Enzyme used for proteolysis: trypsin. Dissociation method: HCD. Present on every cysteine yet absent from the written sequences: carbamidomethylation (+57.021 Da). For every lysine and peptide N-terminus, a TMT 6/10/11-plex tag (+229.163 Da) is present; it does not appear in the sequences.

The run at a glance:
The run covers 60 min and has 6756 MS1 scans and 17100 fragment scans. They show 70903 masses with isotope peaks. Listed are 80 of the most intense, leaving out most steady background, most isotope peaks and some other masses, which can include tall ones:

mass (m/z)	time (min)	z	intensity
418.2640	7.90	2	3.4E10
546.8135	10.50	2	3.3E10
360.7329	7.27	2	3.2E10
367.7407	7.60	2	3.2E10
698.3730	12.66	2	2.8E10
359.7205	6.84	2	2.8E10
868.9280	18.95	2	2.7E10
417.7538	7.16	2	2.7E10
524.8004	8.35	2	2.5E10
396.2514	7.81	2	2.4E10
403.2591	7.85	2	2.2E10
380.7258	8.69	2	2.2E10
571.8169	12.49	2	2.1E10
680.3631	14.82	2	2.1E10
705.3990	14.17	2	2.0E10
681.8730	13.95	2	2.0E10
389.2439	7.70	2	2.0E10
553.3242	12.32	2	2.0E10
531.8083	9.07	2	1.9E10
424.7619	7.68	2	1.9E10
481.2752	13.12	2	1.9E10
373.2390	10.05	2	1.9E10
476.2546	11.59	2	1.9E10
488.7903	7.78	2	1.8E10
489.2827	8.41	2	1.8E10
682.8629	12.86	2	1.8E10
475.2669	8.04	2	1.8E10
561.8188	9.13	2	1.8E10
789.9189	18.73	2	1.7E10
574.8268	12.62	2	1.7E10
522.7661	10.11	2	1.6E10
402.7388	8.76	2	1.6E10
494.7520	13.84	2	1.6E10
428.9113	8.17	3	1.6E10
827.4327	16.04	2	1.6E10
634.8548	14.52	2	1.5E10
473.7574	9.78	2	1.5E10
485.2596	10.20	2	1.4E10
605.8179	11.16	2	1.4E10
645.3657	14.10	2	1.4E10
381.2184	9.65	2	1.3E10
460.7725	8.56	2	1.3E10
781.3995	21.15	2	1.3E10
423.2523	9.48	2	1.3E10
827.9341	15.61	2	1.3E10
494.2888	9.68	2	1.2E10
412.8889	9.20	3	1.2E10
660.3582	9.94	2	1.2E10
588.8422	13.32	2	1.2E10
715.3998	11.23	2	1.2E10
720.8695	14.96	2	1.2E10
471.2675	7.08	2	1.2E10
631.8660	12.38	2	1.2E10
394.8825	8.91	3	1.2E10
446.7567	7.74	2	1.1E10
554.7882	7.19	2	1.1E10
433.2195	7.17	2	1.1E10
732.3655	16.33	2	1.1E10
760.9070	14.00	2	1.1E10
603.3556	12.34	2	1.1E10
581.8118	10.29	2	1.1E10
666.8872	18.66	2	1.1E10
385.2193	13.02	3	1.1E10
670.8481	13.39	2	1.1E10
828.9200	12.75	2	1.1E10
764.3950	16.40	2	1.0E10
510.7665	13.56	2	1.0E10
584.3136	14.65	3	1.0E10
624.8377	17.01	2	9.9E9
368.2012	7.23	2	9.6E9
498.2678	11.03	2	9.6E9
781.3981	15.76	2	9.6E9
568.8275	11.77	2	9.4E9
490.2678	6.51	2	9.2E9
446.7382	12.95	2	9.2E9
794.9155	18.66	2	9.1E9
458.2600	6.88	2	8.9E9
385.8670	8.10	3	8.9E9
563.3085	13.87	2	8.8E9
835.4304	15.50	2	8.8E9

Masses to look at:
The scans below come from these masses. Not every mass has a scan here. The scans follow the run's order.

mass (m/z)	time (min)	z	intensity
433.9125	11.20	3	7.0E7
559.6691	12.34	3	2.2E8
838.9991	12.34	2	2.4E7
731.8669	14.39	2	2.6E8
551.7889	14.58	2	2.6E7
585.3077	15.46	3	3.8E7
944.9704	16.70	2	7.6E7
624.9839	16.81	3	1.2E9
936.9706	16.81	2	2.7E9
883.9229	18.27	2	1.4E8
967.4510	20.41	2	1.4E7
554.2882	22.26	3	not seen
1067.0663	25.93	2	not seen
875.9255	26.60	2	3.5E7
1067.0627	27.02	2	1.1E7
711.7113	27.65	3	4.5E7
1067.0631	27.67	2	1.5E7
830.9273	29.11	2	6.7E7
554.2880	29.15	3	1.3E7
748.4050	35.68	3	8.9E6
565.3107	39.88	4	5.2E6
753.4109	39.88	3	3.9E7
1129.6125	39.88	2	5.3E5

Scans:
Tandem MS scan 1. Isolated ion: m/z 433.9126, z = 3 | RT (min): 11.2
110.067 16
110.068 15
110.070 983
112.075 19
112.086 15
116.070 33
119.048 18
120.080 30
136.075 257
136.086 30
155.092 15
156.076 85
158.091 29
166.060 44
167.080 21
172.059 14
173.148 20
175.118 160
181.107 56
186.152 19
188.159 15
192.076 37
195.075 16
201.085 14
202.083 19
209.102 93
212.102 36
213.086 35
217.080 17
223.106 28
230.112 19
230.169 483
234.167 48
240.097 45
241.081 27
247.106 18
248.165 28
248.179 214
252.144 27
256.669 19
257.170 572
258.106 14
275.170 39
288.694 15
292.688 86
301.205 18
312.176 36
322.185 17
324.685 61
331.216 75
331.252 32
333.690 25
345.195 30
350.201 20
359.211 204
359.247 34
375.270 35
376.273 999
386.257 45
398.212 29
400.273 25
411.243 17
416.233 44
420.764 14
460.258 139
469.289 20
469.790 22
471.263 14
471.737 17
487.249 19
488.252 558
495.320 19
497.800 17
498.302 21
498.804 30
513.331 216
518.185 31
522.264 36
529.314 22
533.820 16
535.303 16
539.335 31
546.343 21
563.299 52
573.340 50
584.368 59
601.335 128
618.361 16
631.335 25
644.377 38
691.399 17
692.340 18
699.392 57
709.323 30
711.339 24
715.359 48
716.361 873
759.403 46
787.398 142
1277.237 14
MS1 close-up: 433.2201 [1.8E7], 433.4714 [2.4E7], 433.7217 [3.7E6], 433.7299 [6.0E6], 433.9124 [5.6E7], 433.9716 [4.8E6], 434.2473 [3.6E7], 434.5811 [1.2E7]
Assigned peaks: y_1 = 376.273 | y_2 = 513.331 | y_2++ = 257.170 | y_3 = 584.368 | y_3++ = 292.688 | y_4 = 699.392 | y_4++ = 350.201 | y_6++ = 471.263 | b_1 = 359.211 | b_2 = 488.252 | b_3 = 601.335 | b_4 = 716.361 | b_5 = 787.398 | y_1-NH3 = 359.247 | y_2-H2O = 495.320 | a_1 = 331.216 | a_2 = 460.258 | a_3 = 573.340 | a_5 = 759.403 | int(AH-CO) = 181.107 | int(AH) = 209.102 | immonium H = 110.070 | intact tag = 230.169
Leading candidate: EEIDAHK
Conf.: 0.99

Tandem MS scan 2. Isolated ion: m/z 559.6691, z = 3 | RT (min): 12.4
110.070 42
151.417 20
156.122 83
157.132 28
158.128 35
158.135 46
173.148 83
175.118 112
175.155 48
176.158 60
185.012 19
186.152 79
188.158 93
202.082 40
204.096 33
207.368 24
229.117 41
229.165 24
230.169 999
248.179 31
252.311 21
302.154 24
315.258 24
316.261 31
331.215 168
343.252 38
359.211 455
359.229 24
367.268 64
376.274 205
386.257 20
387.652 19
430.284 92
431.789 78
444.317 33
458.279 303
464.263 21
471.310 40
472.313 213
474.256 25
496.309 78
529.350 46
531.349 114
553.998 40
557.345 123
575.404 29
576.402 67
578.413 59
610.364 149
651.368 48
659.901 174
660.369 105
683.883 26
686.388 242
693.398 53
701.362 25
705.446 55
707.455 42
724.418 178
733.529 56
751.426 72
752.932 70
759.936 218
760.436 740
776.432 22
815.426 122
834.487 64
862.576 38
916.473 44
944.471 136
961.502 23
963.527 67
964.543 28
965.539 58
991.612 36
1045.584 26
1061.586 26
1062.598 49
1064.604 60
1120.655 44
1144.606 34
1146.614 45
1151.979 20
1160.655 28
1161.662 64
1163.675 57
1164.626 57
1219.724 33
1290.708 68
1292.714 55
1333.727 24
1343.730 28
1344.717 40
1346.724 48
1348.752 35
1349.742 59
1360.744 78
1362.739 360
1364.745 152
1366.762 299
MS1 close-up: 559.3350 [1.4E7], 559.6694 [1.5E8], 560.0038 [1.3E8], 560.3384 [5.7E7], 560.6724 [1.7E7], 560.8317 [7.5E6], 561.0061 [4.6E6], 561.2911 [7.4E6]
Assigned peaks: y_1 = 376.274 | y_2 = 733.529 | y_2++ = 367.268 | y_3 = 862.576 | y_3++ = 431.789 | y_4 = 991.612 | y_4++ = 496.309 | y_5 = 1120.655 | y_6 = 1219.724 | y_6++ = 610.364 | y_7++ = 659.901 | b_1 = 359.211 | b_2 = 458.279 | b_3 = 557.345 | b_4 = 686.388 | b_5 = 815.426 | b_6 = 944.471 | b_7++ = 651.368 | a_1 = 331.215 | a_2 = 430.284 | a_3 = 529.350 | a_6 = 916.473 | precursor-NH3+++ = 553.998 | intact tag = 230.169
Leading candidate: EVVEEEKK
Conf.: 0.99

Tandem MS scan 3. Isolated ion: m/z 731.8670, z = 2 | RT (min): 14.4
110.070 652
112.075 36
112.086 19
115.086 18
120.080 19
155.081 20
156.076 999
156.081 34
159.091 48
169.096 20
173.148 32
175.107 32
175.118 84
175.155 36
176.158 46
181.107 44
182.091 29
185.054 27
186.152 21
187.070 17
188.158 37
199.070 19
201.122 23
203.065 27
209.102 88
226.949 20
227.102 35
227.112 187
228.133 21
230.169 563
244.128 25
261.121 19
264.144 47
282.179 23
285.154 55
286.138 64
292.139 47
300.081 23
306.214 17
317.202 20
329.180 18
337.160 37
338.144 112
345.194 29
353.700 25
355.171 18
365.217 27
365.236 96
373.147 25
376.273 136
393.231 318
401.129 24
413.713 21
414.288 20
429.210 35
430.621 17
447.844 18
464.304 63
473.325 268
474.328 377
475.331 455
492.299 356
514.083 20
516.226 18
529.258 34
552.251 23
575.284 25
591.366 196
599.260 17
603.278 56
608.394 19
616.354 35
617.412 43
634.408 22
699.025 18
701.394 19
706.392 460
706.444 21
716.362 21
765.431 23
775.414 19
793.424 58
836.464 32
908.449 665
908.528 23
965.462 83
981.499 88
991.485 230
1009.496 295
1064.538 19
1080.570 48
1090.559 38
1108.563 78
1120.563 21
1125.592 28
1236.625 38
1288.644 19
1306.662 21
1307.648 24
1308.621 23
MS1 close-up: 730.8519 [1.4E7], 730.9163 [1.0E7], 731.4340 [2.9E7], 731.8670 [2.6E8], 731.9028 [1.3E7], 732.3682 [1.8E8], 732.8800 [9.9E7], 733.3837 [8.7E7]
Assigned peaks: y_1 = 156.076 | y_2 = 227.112 | y_3 = 355.171 | b_1 = 393.231 | b_2 = 492.299 | b_3 = 591.366 | b_4 = 706.392 | b_5 = 793.424 | b_6 = 908.449 | b_7 = 1009.496 | b_8 = 1108.563 | b_9 = 1236.625 | b_10 = 1307.648 | y_2-H2O = 209.102 | y_3-H2O = 337.160 | y_3-NH3 = 338.144 | b_5-H2O = 775.414 | b_7-H2O = 991.485 | b_8-H2O = 1090.559 | a_1 = 365.236 | a_2 = 464.304 | a_5 = 765.431 | a_7 = 981.499 | a_8 = 1080.570 | int(DS-H2O) = 185.054 | int(TV) = 201.122 | int(DS) = 203.065 | int(VQ) = 228.133 | int(TVQ) = 329.180 | immonium H = 110.070 | intact tag = 230.169
Leading candidate: YVVDSDTVQAH
Conf.: 0.99

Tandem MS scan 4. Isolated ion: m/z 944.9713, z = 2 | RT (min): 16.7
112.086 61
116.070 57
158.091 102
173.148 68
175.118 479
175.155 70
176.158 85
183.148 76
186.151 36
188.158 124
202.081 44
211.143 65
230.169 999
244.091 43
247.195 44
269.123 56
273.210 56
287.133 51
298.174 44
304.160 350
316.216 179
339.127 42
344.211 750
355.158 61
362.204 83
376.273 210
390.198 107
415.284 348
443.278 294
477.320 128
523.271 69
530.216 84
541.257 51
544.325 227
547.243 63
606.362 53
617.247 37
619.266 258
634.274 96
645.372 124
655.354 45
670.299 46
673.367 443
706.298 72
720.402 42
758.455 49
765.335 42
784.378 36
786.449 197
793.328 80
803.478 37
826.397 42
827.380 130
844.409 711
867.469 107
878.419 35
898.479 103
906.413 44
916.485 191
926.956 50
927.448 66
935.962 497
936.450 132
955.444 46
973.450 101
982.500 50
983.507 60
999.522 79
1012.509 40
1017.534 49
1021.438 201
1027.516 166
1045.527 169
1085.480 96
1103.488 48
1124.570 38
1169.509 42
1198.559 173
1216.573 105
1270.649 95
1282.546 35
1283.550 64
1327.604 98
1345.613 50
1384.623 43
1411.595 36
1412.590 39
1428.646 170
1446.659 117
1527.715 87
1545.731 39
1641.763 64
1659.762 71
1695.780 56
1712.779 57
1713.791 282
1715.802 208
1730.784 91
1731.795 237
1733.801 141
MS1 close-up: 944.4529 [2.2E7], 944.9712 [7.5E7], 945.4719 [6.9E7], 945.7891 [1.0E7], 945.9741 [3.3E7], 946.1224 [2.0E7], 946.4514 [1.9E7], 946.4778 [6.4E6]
Assigned peaks: none made
Leading candidate: no confident match

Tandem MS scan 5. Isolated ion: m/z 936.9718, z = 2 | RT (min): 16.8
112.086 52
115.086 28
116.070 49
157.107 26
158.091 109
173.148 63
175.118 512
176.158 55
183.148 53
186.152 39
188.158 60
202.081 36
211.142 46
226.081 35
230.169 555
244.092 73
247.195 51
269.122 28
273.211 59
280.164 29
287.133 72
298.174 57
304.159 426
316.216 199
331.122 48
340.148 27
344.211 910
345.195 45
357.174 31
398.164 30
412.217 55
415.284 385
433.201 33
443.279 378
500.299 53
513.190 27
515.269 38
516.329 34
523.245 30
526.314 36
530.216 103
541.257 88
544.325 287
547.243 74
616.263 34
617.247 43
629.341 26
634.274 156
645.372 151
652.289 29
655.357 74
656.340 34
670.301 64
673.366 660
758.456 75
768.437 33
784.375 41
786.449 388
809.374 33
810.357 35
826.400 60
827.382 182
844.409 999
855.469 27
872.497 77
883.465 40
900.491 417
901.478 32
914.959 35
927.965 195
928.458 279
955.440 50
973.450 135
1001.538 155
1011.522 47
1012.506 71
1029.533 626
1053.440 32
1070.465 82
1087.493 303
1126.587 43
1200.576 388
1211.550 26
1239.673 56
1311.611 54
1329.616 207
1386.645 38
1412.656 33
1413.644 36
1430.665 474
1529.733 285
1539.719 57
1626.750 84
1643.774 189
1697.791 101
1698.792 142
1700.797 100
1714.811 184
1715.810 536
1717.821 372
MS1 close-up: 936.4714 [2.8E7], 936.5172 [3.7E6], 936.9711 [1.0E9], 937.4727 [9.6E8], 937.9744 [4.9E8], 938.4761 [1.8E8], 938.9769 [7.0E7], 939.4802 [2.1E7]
Assigned peaks: y_1 = 175.118 | y_2 = 304.159 | y_3 = 433.201 | y_4 = 547.243 | y_5 = 634.274 | y_7 = 844.409 | y_8 = 973.450 | y_9 = 1087.493 | y_10 = 1200.576 | y_11 = 1329.616 | y_12 = 1430.665 | y_13 = 1529.733 | b_1 = 344.211 | b_2 = 443.279 | b_3 = 544.325 | b_4 = 673.366 | b_5 = 786.449 | b_6 = 900.491 | b_7 = 1029.533 | b_8 = 1126.587 | b_9 = 1239.673 | y_1-H2O = 157.107 | y_1-NH3 = 158.091 | y_2-NH3 = 287.133 | y_4-NH3 = 530.216 | y_5-H2O = 616.263 | y_5-NH3 = 617.247 | y_7-H2O = 826.400 | y_7-NH3 = 827.382 | y_8-H2O = 955.440 | y_9-NH3 = 1070.465 | y_11-H2O = 1311.611 | y_12-H2O = 1412.656 | y_12-NH3 = 1413.644 | b_3-H2O = 526.314 | b_4-H2O = 655.357 | b_4-NH3 = 656.340 | b_5-H2O = 768.437 | b_6-NH3 = 883.465 | b_7-H2O = 1011.522 | b_7-NH3 = 1012.506 | a_1 = 316.216 | a_2 = 415.284 | a_3 = 516.329 | a_4 = 645.372 | a_5 = 758.456 | a_6 = 872.497 | a_7 = 1001.538 | precursor-H2O++ = 927.965 | precursor-NH3++ = 928.458 | int(PL-CO) = 183.148 | int(SN) = 202.081 | int(PL) = 211.142 | int(NE-H2O) = 226.081 | int(NE) = 244.092 | int(PLS-H2O) = 280.164 | int(PLS) = 298.174 | int(SNE) = 331.122 | int(ELN) = 357.174 | int(PLSN) = 412.217 | int(PLSNE) = 541.257 | int(PLSNEE) = 670.301 | immonium R-NH3 = 112.086 | intact tag = 230.169
Leading candidate: NVTELNEPLSNEER
Conf.: 0.99

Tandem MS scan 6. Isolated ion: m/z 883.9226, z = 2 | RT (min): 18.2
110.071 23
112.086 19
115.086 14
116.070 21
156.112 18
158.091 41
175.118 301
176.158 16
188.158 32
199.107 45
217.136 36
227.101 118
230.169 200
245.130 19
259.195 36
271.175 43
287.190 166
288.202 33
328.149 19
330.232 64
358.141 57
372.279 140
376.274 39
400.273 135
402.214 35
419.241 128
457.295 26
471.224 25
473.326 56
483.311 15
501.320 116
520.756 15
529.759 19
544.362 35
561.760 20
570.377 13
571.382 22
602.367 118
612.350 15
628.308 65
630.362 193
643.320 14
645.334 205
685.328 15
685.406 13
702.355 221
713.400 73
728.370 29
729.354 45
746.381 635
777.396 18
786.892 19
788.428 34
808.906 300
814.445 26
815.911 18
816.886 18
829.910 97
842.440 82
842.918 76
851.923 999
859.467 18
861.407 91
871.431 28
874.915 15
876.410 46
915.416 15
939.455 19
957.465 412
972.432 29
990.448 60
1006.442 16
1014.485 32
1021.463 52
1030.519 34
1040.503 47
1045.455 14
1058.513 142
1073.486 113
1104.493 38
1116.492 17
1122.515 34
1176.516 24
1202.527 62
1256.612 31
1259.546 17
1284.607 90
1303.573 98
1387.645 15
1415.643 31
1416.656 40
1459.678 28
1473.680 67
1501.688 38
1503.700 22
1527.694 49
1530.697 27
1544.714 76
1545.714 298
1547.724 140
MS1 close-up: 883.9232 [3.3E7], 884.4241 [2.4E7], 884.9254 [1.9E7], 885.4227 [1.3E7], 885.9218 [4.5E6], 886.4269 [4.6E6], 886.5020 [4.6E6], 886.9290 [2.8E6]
Assigned peaks: y_1 = 175.118 | y_2 = 288.202 | y_3 = 419.241 | y_5 = 645.334 | y_6 = 746.381 | y_7 = 861.407 | y_8 = 990.448 | b_1 = 287.190 | b_2 = 400.273 | b_3 = 501.320 | b_4 = 630.362 | b_5 = 777.396 | b_7 = 1021.463 | b_8 = 1122.515 | y_1-NH3 = 158.091 | y_2-NH3 = 271.175 | y_3-NH3 = 402.214 | y_5-NH3 = 628.308 | y_6-H2O = 728.370 | y_6-NH3 = 729.354 | y_8-H2O = 972.432 | y_9-CH4SO = 1073.486 | y_10-CH4SO = 1202.527 | y_11-CH4SO = 1303.573 | y_12-CH4SO = 1416.656 | b_3-H2O = 483.311 | b_4-H2O = 612.350 | b_5-CH4SO = 713.400 | b_6-CH4SO = 842.440 | b_7-CH4SO = 957.465 | b_8-CH4SO = 1058.513 | b_8-H2O = 1104.493 | b_10-CH4SO = 1284.607 | b_11-CH4SO = 1415.643 | a_1 = 259.195 | a_2 = 372.279 | a_3 = 473.326 | a_4 = 602.367 | precursor-CH4SO++ = 851.923 | precursor-H2O++ = 874.915 | int(TPE) = 328.149 | int(PEM) = 358.141 | int(PEML) = 471.224 | immonium R-NH3 = 112.086 | intact tag = 230.169
Leading candidate: GLTEM[+15.9949]EDTPEMLR
Conf.: 0.99

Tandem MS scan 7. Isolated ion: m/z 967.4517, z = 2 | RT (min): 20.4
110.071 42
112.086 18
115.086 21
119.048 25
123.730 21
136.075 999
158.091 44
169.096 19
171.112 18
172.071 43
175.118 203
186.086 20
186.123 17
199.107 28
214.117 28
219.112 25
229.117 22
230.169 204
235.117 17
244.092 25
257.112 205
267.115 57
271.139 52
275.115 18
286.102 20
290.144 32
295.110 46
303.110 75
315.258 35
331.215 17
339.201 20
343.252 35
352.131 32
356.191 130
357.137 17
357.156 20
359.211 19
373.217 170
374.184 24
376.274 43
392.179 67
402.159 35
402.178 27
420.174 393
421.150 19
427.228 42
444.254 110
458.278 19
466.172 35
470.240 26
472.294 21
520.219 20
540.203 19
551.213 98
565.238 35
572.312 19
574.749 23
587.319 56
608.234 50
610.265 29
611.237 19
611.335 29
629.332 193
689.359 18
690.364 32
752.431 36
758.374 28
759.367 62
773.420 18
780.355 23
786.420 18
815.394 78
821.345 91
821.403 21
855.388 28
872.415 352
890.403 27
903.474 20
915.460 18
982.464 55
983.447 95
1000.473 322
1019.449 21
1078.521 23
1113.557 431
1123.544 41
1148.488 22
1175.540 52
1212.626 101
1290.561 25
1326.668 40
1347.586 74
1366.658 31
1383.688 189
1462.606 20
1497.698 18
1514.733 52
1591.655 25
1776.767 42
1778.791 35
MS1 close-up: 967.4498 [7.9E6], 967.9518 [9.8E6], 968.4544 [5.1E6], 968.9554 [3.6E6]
Assigned peaks: y_1 = 175.118 | y_10 = 786.420 | y_11 = 915.460 | y_13 = 1175.540 | y_15 = 1347.586 | y_16 = 1462.606 | y_17 = 1591.655 | b_1 = 343.252 | b_2 = 472.294 | b_3 = 587.319 | b_5 = 759.367 | b_6 = 890.403 | b_7 = 1019.449 | b_8 = 1148.488 | b_10 = 1290.561 | y_1-NH3 = 158.091 | a_1 = 315.258 | immonium R-NH3 = 112.086 | intact tag = 230.169
Leading candidate: LEDGDMEEAAAAAAAGGR
Conf.: 0.99

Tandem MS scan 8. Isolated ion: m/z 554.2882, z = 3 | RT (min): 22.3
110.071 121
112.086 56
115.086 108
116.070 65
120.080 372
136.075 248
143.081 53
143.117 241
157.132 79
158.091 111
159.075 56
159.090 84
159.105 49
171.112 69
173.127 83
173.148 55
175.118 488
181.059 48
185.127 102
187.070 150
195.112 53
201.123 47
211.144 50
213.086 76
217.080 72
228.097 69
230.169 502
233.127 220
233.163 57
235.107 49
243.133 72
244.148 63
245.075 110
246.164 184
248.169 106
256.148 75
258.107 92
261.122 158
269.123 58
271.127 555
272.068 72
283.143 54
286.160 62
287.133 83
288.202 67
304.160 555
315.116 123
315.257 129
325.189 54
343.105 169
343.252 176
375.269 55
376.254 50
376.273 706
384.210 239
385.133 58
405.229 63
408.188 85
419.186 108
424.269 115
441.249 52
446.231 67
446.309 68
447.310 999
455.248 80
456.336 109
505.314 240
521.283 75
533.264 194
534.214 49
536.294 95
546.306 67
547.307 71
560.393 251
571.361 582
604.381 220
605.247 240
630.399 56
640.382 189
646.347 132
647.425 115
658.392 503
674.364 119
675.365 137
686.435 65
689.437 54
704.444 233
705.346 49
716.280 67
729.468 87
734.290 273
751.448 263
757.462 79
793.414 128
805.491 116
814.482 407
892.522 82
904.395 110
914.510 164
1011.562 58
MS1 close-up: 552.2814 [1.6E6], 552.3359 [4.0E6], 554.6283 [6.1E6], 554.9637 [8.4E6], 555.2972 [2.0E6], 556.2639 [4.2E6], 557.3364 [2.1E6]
Assigned peaks: y_1 = 175.118 | y_2 = 304.160 | y_3 = 419.186 | y_4 = 534.214 | y_5 = 605.247 | y_6 = 734.290 | y_8 = 904.395 | b_1 = 343.252 | b_2 = 456.336 | b_3 = 571.361 | b_4 = 658.392 | b_5 = 757.462 | b_6 = 814.482 | y_1-NH3 = 158.091 | y_2-NH3 = 287.133 | y_6-H2O = 716.280 | b_4-H2O = 640.382 | a_1 = 315.257 | a_4 = 630.399 | a_5 = 729.468 | immonium R-NH3 = 112.086 | intact tag = 230.169
Leading candidate: ILDSVGIEADDER
Conf.: 0.99

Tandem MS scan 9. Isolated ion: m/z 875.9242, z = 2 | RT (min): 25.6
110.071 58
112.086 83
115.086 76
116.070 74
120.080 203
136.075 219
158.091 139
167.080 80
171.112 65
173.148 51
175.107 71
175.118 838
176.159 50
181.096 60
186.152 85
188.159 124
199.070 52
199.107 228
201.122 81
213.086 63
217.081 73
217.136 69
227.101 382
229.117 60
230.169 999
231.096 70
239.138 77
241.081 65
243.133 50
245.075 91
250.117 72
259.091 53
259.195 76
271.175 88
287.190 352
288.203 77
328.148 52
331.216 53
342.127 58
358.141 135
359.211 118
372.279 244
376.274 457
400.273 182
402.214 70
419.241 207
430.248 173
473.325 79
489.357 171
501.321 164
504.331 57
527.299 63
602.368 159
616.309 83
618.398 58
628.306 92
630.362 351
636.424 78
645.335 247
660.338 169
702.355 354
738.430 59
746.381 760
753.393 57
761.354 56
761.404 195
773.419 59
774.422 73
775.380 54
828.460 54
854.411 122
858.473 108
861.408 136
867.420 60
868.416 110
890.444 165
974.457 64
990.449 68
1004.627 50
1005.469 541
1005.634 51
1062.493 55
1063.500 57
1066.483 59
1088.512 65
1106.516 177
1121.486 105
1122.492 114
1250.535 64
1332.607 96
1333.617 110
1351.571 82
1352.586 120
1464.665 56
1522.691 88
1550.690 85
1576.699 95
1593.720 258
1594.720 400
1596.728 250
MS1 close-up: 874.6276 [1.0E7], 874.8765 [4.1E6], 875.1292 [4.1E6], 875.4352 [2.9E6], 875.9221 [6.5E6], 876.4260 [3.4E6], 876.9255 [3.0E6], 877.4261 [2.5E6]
Compared with scan 6, this peptide measures about 16.00 Da lighter. The peaks in common include that scan's b_4, y_1, y_2, y_3, y_5, y_6, y_7 and y_8. Moved by the same mass: scan 6's b_5 to 761.404, b_7 to 1005.469, b_8 to 1106.516.
Assigned peaks: y_1 = 175.118 | y_2 = 288.203 | y_3 = 419.241 | y_5 = 645.335 | y_6 = 746.381 | y_7 = 861.408 | y_8 = 990.449 | y_9 = 1121.486 | y_10 = 1250.535 | y_11 = 1351.571 | y_12 = 1464.665 | b_1 = 287.190 | b_2 = 400.273 | b_3 = 501.321 | b_4 = 630.362 | b_5 = 761.404 | b_6 = 890.444 | b_7 = 1005.469 | b_8 = 1106.516 | b_10 = 1332.607 | y_1-NH3 = 158.091 | y_2-NH3 = 271.175 | y_3-NH3 = 402.214 | y_5-NH3 = 628.306 | b_8-H2O = 1088.512 | a_1 = 259.195 | a_2 = 372.279 | a_3 = 473.325 | a_4 = 602.368 | precursor-NH3++ = 867.420 | int(TP-CO) = 171.112 | int(TP-H2O) = 181.096 | int(DT-H2O) = 199.070 | int(TP) = 199.107 | int(TE-H2O) = 213.086 | int(DT) = 217.081 | int(PE) = 227.101 | int(TE) = 231.096 | int(ED) = 245.075 | int(TPE) = 328.148 | int(PEM) = 358.141 | immonium R-NH3 = 112.086 | intact tag = 230.169 | y_9 iso1 = 1122.492 | b_10 iso1 = 1333.617
Leading candidate: GLTEMEDTPEMLR
Conf.: 0.99

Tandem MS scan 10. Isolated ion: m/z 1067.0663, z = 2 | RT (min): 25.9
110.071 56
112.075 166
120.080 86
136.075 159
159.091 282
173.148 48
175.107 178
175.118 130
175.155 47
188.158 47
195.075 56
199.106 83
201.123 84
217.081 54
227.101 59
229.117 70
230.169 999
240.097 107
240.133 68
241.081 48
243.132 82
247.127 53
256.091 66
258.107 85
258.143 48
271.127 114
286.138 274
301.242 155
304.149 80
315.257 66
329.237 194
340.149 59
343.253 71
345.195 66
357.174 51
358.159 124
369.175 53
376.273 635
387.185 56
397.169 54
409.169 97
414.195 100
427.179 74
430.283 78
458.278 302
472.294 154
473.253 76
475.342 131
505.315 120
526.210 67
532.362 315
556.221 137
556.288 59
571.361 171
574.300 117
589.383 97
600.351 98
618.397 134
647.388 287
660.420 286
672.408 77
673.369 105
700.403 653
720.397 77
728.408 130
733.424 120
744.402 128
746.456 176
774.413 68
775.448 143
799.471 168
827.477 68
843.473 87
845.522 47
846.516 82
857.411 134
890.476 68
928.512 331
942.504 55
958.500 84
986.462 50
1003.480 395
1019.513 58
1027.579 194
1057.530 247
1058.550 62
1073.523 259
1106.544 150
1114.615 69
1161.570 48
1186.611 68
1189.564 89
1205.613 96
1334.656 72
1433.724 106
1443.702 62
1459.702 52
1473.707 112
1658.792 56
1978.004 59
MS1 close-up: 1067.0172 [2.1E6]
Assigned peaks: y_1 = 376.273 | y_2 = 475.342 | y_3 = 589.383 | y_4 = 660.420 | y_5 = 775.448 | y_6 = 890.476 | y_7 = 1019.513 | y_8 = 1106.544 | y_9 = 1205.613 | y_10 = 1334.656 | y_11 = 1433.724 | b_1 = 329.237 | b_2 = 458.278 | b_3 = 571.361 | b_4 = 700.403 | b_5 = 799.471 | b_6 = 928.512 | b_7 = 1027.579 | b_8 = 1114.615 | b_11 = 1473.707 | b_13 = 1658.792 | a_1 = 301.242 | a_2 = 430.283 | a_4 = 672.408 | precursor-NH3++ = 1058.550 | int(EVE-H2O) = 340.149 | int(EVE) = 358.159 | intact tag = 230.169
Leading candidate: VELEVEVSEDDANVK
Conf.: 0.99

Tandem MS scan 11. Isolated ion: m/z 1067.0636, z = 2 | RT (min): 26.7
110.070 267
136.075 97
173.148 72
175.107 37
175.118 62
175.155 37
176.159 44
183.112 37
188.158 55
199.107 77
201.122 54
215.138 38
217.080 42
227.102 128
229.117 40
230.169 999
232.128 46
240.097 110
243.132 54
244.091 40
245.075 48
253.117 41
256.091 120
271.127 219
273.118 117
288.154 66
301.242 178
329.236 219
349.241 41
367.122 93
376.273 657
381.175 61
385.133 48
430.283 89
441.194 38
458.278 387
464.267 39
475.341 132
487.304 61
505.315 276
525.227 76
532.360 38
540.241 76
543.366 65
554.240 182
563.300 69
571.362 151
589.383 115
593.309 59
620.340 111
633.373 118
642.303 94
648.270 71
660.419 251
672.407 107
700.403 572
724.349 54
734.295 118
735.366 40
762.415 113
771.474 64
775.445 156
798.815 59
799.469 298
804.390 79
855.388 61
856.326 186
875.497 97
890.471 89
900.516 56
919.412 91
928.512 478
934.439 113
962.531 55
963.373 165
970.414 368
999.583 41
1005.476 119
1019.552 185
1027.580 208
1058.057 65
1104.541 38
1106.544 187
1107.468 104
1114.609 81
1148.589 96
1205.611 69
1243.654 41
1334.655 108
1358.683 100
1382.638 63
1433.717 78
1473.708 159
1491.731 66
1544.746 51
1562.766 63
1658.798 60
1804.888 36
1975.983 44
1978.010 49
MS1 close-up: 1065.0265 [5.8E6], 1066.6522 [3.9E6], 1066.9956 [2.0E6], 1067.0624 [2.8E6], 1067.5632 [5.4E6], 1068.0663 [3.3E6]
The same precursor as scan 10. The peaks in common include that scan's y_3, y_4, y_5, y_6, y_8, y_9, y_10 and y_11.
Assigned peaks: y_1 = 376.273 | y_2 = 475.341 | y_3 = 589.383 | y_4 = 660.419 | y_5 = 775.445 | y_6 = 890.471 | y_8 = 1106.544 | y_9 = 1205.611 | y_10 = 1334.655 | y_11 = 1433.717 | y_12 = 1562.766 | y_14 = 1804.888 | b_1 = 329.236 | b_2 = 458.278 | b_3 = 571.362 | b_4 = 700.403 | b_5 = 799.469 | b_6 = 928.512 | b_7 = 1027.580 | b_8 = 1114.609 | b_9 = 1243.654 | b_10 = 1358.683 | b_11 = 1473.708 | b_12 = 1544.746 | b_13 = 1658.798 | a_1 = 301.242 | a_2 = 430.283 | a_3 = 543.366 | a_4 = 672.407 | a_5 = 771.474 | a_6 = 900.516 | a_7 = 999.583 | precursor-H2O++ = 1058.057 | int(EV-CO) = 201.122 | int(EL-CO) = 215.138 | int(SE) = 217.080 | int(EV) = 229.117 | int(EL) = 243.132 | int(ED) = 245.075 | intact tag = 230.169
Leading candidate: VELEVEVSEDDANVK
Conf.: 0.99

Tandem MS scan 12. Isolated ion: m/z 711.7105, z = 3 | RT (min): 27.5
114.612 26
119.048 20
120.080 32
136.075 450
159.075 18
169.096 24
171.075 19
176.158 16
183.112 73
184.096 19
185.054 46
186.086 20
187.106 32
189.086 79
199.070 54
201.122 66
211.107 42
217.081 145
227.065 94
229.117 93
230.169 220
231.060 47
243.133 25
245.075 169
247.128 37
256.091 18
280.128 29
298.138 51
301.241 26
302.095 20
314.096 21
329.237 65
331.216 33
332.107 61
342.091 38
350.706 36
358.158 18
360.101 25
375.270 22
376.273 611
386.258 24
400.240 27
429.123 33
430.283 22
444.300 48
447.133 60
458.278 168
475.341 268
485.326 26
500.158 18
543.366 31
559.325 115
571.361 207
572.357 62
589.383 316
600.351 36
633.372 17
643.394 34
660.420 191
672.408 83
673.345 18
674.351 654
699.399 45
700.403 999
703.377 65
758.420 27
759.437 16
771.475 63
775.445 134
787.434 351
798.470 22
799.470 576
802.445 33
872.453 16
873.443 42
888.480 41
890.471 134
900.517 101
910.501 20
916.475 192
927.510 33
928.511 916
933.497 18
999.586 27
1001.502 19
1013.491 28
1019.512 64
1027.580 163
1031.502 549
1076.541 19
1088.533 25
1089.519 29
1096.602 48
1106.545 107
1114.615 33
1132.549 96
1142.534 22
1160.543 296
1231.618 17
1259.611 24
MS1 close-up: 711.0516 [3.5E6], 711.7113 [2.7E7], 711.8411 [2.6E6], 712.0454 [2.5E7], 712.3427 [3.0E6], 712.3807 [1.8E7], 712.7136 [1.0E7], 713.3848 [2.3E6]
Same neutral mass as scan 11, in a different charge state. Shared peaks include that scan's b_8, y_1, y_2, y_3, y_4, y_5, y_6 and y_8.
Assigned peaks: y_1 = 376.273 | y_2 = 475.341 | y_3 = 589.383 | y_4 = 660.420 | y_5 = 775.445 | y_6 = 890.471 | y_7 = 1019.512 | y_8 = 1106.545 | b_1 = 329.237 | b_2 = 458.278 | b_3 = 571.361 | b_4 = 700.403 | b_5 = 799.470 | b_6 = 928.511 | b_7 = 1027.580 | b_8 = 1114.615 | y_3-NH3 = 572.357 | y_4-NH3 = 643.394 | y_5-NH3 = 758.420 | y_6-H2O = 872.453 | y_6-NH3 = 873.443 | y_7-H2O = 1001.502 | y_8-H2O = 1088.533 | y_8-NH3 = 1089.519 | b_6-H2O = 910.501 | b_8-H2O = 1096.602 | a_1 = 301.241 | a_2 = 430.283 | a_3 = 543.366 | a_4 = 672.408 | a_5 = 771.475 | a_6 = 900.517 | a_7 = 999.586 | int(VS-H2O) = 169.096 | int(AN) = 186.086 | int(VS) = 187.106 | int(SE-CO) = 189.086 | int(SE-H2O) = 199.070 | int(EV-CO) = 201.122 | int(EV-H2O) = 211.107 | int(SE) = 217.081 | int(ED-H2O) = 227.065 | int(EV) = 229.117 | int(DD) = 231.060 | int(EL) = 243.133 | int(ED) = 245.075 | int(DDA) = 302.095 | int(SED-H2O) = 314.096 | int(SED) = 332.107 | int(EDD-H2O) = 342.091 | int(EVE) = 358.158 | int(EDD) = 360.101 | int(SEDD) = 447.133 | intact tag = 230.169
Leading candidate: VELEVEVSEDDANVK
Conf.: 0.99

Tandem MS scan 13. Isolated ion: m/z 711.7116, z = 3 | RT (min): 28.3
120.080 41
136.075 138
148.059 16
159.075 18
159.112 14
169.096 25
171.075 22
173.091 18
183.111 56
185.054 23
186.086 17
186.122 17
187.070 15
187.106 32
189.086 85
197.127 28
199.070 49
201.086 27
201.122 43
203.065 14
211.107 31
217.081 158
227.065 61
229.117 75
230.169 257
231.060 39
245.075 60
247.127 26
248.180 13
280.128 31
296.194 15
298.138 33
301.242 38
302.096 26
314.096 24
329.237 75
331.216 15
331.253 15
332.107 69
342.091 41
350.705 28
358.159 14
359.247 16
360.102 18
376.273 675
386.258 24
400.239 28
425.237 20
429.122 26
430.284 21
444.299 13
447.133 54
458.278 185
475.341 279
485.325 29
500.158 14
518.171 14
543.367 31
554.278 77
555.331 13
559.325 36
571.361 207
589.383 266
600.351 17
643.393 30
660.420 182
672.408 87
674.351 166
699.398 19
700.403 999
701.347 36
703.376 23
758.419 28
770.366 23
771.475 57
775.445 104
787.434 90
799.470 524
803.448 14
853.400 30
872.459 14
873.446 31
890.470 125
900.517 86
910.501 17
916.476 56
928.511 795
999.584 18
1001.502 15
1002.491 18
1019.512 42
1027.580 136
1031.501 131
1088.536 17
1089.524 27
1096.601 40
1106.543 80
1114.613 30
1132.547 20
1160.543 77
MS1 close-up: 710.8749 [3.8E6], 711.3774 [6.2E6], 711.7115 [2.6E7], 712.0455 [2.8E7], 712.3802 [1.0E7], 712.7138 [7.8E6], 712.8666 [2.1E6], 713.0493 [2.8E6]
The same neutral mass as scan 11, at another charge, but 2 min later. The peaks in common include that scan's b_8, y_1, y_2, y_3, y_4, y_5, y_6 and y_8.
Assigned peaks: y_1 = 376.273 | y_2 = 475.341 | y_3 = 589.383 | y_4 = 660.420 | y_5 = 775.445 | y_6 = 890.470 | y_7 = 1019.512 | y_8 = 1106.543 | b_1 = 329.237 | b_2 = 458.278 | b_3 = 571.361 | b_4 = 700.403 | b_5 = 799.470 | b_6 = 928.511 | b_7 = 1027.580 | b_8 = 1114.613 | y_1-NH3 = 359.247 | y_4-NH3 = 643.393 | y_5-NH3 = 758.419 | y_6-H2O = 872.459 | y_6-NH3 = 873.446 | y_7-H2O = 1001.502 | y_7-NH3 = 1002.491 | y_8-H2O = 1088.536 | y_8-NH3 = 1089.524 | b_6-H2O = 910.501 | b_8-H2O = 1096.601 | a_1 = 301.242 | a_2 = 430.284 | a_3 = 543.367 | a_4 = 672.408 | a_5 = 771.475 | a_6 = 900.517 | a_7 = 999.584 | int(DA-CO) = 159.075 | int(VS-CO) = 159.112 | int(VS-H2O) = 169.096 | int(AN) = 186.086 | int(DA) = 187.070 | int(VS) = 187.106 | int(SE-CO) = 189.086 | int(SE-H2O) = 199.070 | int(EV-CO) = 201.122 | int(DD-CO) = 203.065 | int(EV-H2O) = 211.107 | int(SE) = 217.081 | int(ED-H2O) = 227.065 | int(EV) = 229.117 | int(DD) = 231.060 | int(ED) = 245.075 | int(DDA) = 302.096 | int(SED-H2O) = 314.096 | int(SED) = 332.107 | int(EDD-H2O) = 342.091 | int(EVE) = 358.159 | int(EDD) = 360.102 | int(SEDD) = 447.133 | intact tag = 230.169
Leading candidate: VELEVEVSEDDANVK
Conf.: 0.99

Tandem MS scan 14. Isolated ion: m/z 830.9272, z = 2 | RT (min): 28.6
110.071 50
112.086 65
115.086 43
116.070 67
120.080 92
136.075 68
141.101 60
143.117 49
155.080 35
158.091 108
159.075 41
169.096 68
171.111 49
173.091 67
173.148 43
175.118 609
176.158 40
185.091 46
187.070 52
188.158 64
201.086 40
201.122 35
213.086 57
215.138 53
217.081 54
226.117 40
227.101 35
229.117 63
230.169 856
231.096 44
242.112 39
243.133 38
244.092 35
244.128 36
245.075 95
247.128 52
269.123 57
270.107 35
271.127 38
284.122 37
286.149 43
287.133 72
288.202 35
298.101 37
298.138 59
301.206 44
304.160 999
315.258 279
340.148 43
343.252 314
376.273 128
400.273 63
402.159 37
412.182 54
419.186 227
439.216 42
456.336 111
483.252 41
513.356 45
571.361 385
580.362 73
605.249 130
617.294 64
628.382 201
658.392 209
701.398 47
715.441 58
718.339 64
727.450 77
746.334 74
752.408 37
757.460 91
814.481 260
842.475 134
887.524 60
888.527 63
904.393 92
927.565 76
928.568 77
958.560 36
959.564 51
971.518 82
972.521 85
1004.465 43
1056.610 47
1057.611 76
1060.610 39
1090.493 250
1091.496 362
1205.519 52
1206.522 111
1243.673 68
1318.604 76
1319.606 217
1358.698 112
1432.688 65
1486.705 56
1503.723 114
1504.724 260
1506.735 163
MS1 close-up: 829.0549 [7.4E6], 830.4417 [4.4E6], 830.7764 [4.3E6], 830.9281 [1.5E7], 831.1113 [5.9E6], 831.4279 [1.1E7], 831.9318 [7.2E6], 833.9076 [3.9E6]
Same neutral mass as scan 8, at another charge, but 6 min later. Recurring here: scan 8's b_4, b_5, b_6, y_1, y_2, y_3, y_5 and y_8.
Assigned peaks: y_1 = 175.118 | y_2 = 304.160 | y_3 = 419.186 | y_5 = 605.249 | y_8 = 904.393 | y_10 = 1090.493 | y_11 = 1205.519 | y_12 = 1318.604 | b_1 = 343.252 | b_2 = 456.336 | b_3 = 571.361 | b_4 = 658.392 | b_5 = 757.460 | b_6 = 814.481 | b_7 = 927.565 | b_8 = 1056.610 | y_1-NH3 = 158.091 | y_2-H2O = 286.149 | y_2-NH3 = 287.133 | y_3-NH3 = 402.159 | a_1 = 315.258 | int(GI-CO) = 143.117 | int(AD-CO) = 159.075 | int(GI) = 171.111 | int(EA-CO) = 173.091 | int(AD) = 187.070 | int(EA) = 201.086 | int(LD-CO) = 201.122 | int(IE-CO) = 215.138 | int(DE-CO) = 217.081 | int(SVG-H2O) = 226.117 | int(LD) = 229.117 | int(IE) = 243.133 | int(SVG) = 244.128 | int(DE) = 245.075 | immonium R-NH3 = 112.086 | intact tag = 230.169 | b_7 iso1 = 928.568
Leading candidate: ILDSVGIEADDER
Conf.: 0.99

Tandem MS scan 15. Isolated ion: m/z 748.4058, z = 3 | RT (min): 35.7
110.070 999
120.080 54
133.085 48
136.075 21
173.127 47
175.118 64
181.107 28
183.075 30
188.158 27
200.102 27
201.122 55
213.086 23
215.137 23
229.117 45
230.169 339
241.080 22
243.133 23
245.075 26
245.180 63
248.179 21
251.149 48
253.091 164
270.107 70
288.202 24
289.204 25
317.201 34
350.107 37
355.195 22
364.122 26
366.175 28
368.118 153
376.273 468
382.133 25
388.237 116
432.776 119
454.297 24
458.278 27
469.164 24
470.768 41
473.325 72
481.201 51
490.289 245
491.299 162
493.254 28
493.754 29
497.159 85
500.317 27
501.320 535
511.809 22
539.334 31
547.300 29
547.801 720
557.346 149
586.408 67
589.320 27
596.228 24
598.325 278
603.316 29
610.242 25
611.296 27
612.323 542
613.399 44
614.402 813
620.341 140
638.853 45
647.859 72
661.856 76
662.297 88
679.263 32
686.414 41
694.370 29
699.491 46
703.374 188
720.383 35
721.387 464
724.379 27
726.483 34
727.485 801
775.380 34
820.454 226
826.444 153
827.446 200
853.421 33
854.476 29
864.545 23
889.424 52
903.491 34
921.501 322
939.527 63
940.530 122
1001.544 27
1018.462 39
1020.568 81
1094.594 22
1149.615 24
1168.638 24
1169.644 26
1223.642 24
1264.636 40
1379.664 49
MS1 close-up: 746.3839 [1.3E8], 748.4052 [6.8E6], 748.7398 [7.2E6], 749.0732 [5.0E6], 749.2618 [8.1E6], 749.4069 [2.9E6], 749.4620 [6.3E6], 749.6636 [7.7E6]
Assigned peaks: y_1 = 376.273 | y_2 = 491.299 | y_3 = 620.341 | y_4 = 721.387 | y_5 = 820.454 | y_6 = 921.501 | y_7 = 1020.568 | y_8 = 1149.615 | y_9 = 1264.636 | y_10 = 1379.664 | b_1 = 317.201 | b_2 = 388.237 | b_3 = 501.320 | b_4 = 614.402 | b_5 = 727.485 | b_6 = 864.545 | b_6++ = 432.776 | b_7++ = 490.289 | b_8 = 1094.594 | b_8++ = 547.801 | b_9 = 1223.642 | b_9++ = 612.323 | b_10++ = 661.856 | y_3-NH3 = 603.316 | y_4-H2O = 703.374 | y_6-H2O = 903.491 | a_1 = 289.204 | a_3 = 473.325 | a_4 = 586.408 | a_5 = 699.491 | int(VT-CO) = 173.127 | int(VT) = 201.122 | int(EV) = 229.117 | int(DE) = 245.075 | int(LH) = 251.149 | int(HD) = 253.091 | int(LHD) = 366.175 | int(HDD) = 368.118 | int(LHDD) = 481.201 | int(HDDE) = 497.159 | immonium H = 110.070 | intact tag = 230.169
Leading candidate: SALILHDDEVTVTEDK
Conf.: 0.99

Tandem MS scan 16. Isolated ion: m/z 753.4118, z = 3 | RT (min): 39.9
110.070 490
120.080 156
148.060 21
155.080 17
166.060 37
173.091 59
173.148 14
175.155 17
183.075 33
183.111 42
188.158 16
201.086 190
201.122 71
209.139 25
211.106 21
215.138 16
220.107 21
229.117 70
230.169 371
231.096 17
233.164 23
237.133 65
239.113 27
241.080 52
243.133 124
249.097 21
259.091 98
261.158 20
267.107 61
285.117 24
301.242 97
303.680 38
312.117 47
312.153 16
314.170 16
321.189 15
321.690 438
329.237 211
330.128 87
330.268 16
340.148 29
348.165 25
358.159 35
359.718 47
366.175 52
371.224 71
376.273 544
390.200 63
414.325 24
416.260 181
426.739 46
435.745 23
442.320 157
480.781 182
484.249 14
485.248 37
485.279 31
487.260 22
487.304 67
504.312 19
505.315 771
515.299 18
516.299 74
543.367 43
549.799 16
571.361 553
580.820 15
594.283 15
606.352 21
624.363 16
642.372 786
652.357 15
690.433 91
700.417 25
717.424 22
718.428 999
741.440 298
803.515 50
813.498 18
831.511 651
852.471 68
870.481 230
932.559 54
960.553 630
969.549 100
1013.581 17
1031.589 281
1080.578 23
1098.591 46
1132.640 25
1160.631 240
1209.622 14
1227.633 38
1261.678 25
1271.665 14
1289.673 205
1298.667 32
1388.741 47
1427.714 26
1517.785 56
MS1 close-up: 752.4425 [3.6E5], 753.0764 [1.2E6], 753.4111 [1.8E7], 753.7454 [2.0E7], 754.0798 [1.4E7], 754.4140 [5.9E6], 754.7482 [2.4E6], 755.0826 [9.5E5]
Assigned peaks: y_1 = 376.273 | y_2 = 505.315 | y_3 = 642.372 | y_3++ = 321.690 | y_4 = 741.440 | y_4++ = 371.224 | y_5 = 870.481 | y_5++ = 435.745 | y_6 = 969.549 | y_6++ = 485.279 | y_7 = 1098.591 | y_7++ = 549.799 | y_8 = 1227.633 | y_9 = 1298.667 | y_10 = 1427.714 | b_1 = 329.237 | b_2 = 442.320 | b_3 = 571.361 | b_4 = 718.428 | b_5 = 831.511 | b_6 = 960.553 | b_7 = 1031.589 | b_8 = 1160.631 | b_9 = 1289.673 | b_10 = 1388.741 | b_11 = 1517.785 | y_2-H2O = 487.304 | y_3-H2O = 624.363 | y_5-H2O = 852.471 | y_5-H2O++ = 426.739 | y_7-H2O = 1080.578 | y_8-H2O = 1209.622 | b_4-H2O = 700.417 | b_5-H2O = 813.498 | b_7-H2O = 1013.581 | b_9-H2O = 1271.665 | a_1 = 301.242 | a_2 = 414.325 | a_3 = 543.367 | a_4 = 690.433 | a_5 = 803.515 | a_6 = 932.559 | a_8 = 1132.640 | a_9 = 1261.678 | int(EA-CO) = 173.091 | int(EA-H2O) = 183.075 | int(EA) = 201.086 | int(EV-CO) = 201.122 | int(VH-CO) = 209.139 | int(EV-H2O) = 211.106 | int(IE-CO) = 215.138 | int(EV) = 229.117 | int(EE-CO) = 231.096 | int(FL-CO) = 233.164 | int(VH) = 237.133 | int(HE-CO) = 239.113 | int(EE-H2O) = 241.080 | int(IE) = 243.133 | int(HE-H2O) = 249.097 | int(EE) = 259.091 | int(FL) = 261.158 | int(HE) = 267.107 | int(EAE-H2O) = 312.117 | int(LEA) = 314.170 | int(EAE) = 330.128 | int(EEV-H2O) = 340.148 | int(EVH-H2O) = 348.165 | int(EEV) = 358.159 | int(EVH) = 366.175 | int(IEF) = 390.200 | immonium H = 110.070 | immonium F = 120.080 | intact tag = 230.169
Leading candidate: VIEFLEAEEVEVHEK
Conf.: 0.99

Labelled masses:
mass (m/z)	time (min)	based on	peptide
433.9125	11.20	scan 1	EEIDAHK
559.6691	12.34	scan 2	EVVEEEKK
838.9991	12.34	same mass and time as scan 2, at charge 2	EVVEEEKK
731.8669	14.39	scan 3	YVVDSDTVQAH
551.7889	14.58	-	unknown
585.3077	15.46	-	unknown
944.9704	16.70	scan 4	unknown
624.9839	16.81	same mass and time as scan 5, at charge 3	NVTELNEPLSNEER
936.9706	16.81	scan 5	NVTELNEPLSNEER
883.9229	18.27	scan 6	GLTEM[+15.9949]EDTPEMLR
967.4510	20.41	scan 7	LEDGDMEEAAAAAAAGGR
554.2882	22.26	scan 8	ILDSVGIEADDER
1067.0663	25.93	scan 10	VELEVEVSEDDANVK
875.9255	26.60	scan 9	GLTEMEDTPEMLR
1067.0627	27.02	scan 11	VELEVEVSEDDANVK
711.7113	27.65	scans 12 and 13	VELEVEVSEDDANVK
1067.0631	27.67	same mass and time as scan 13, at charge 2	VELEVEVSEDDANVK
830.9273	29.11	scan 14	ILDSVGIEADDER
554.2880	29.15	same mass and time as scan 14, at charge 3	ILDSVGIEADDER
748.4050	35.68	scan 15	SALILHDDEVTVTEDK
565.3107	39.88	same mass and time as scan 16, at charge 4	VIEFLEAEEVEVHEK
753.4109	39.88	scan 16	VIEFLEAEEVEVHEK
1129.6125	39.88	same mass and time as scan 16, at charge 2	VIEFLEAEEVEVHEK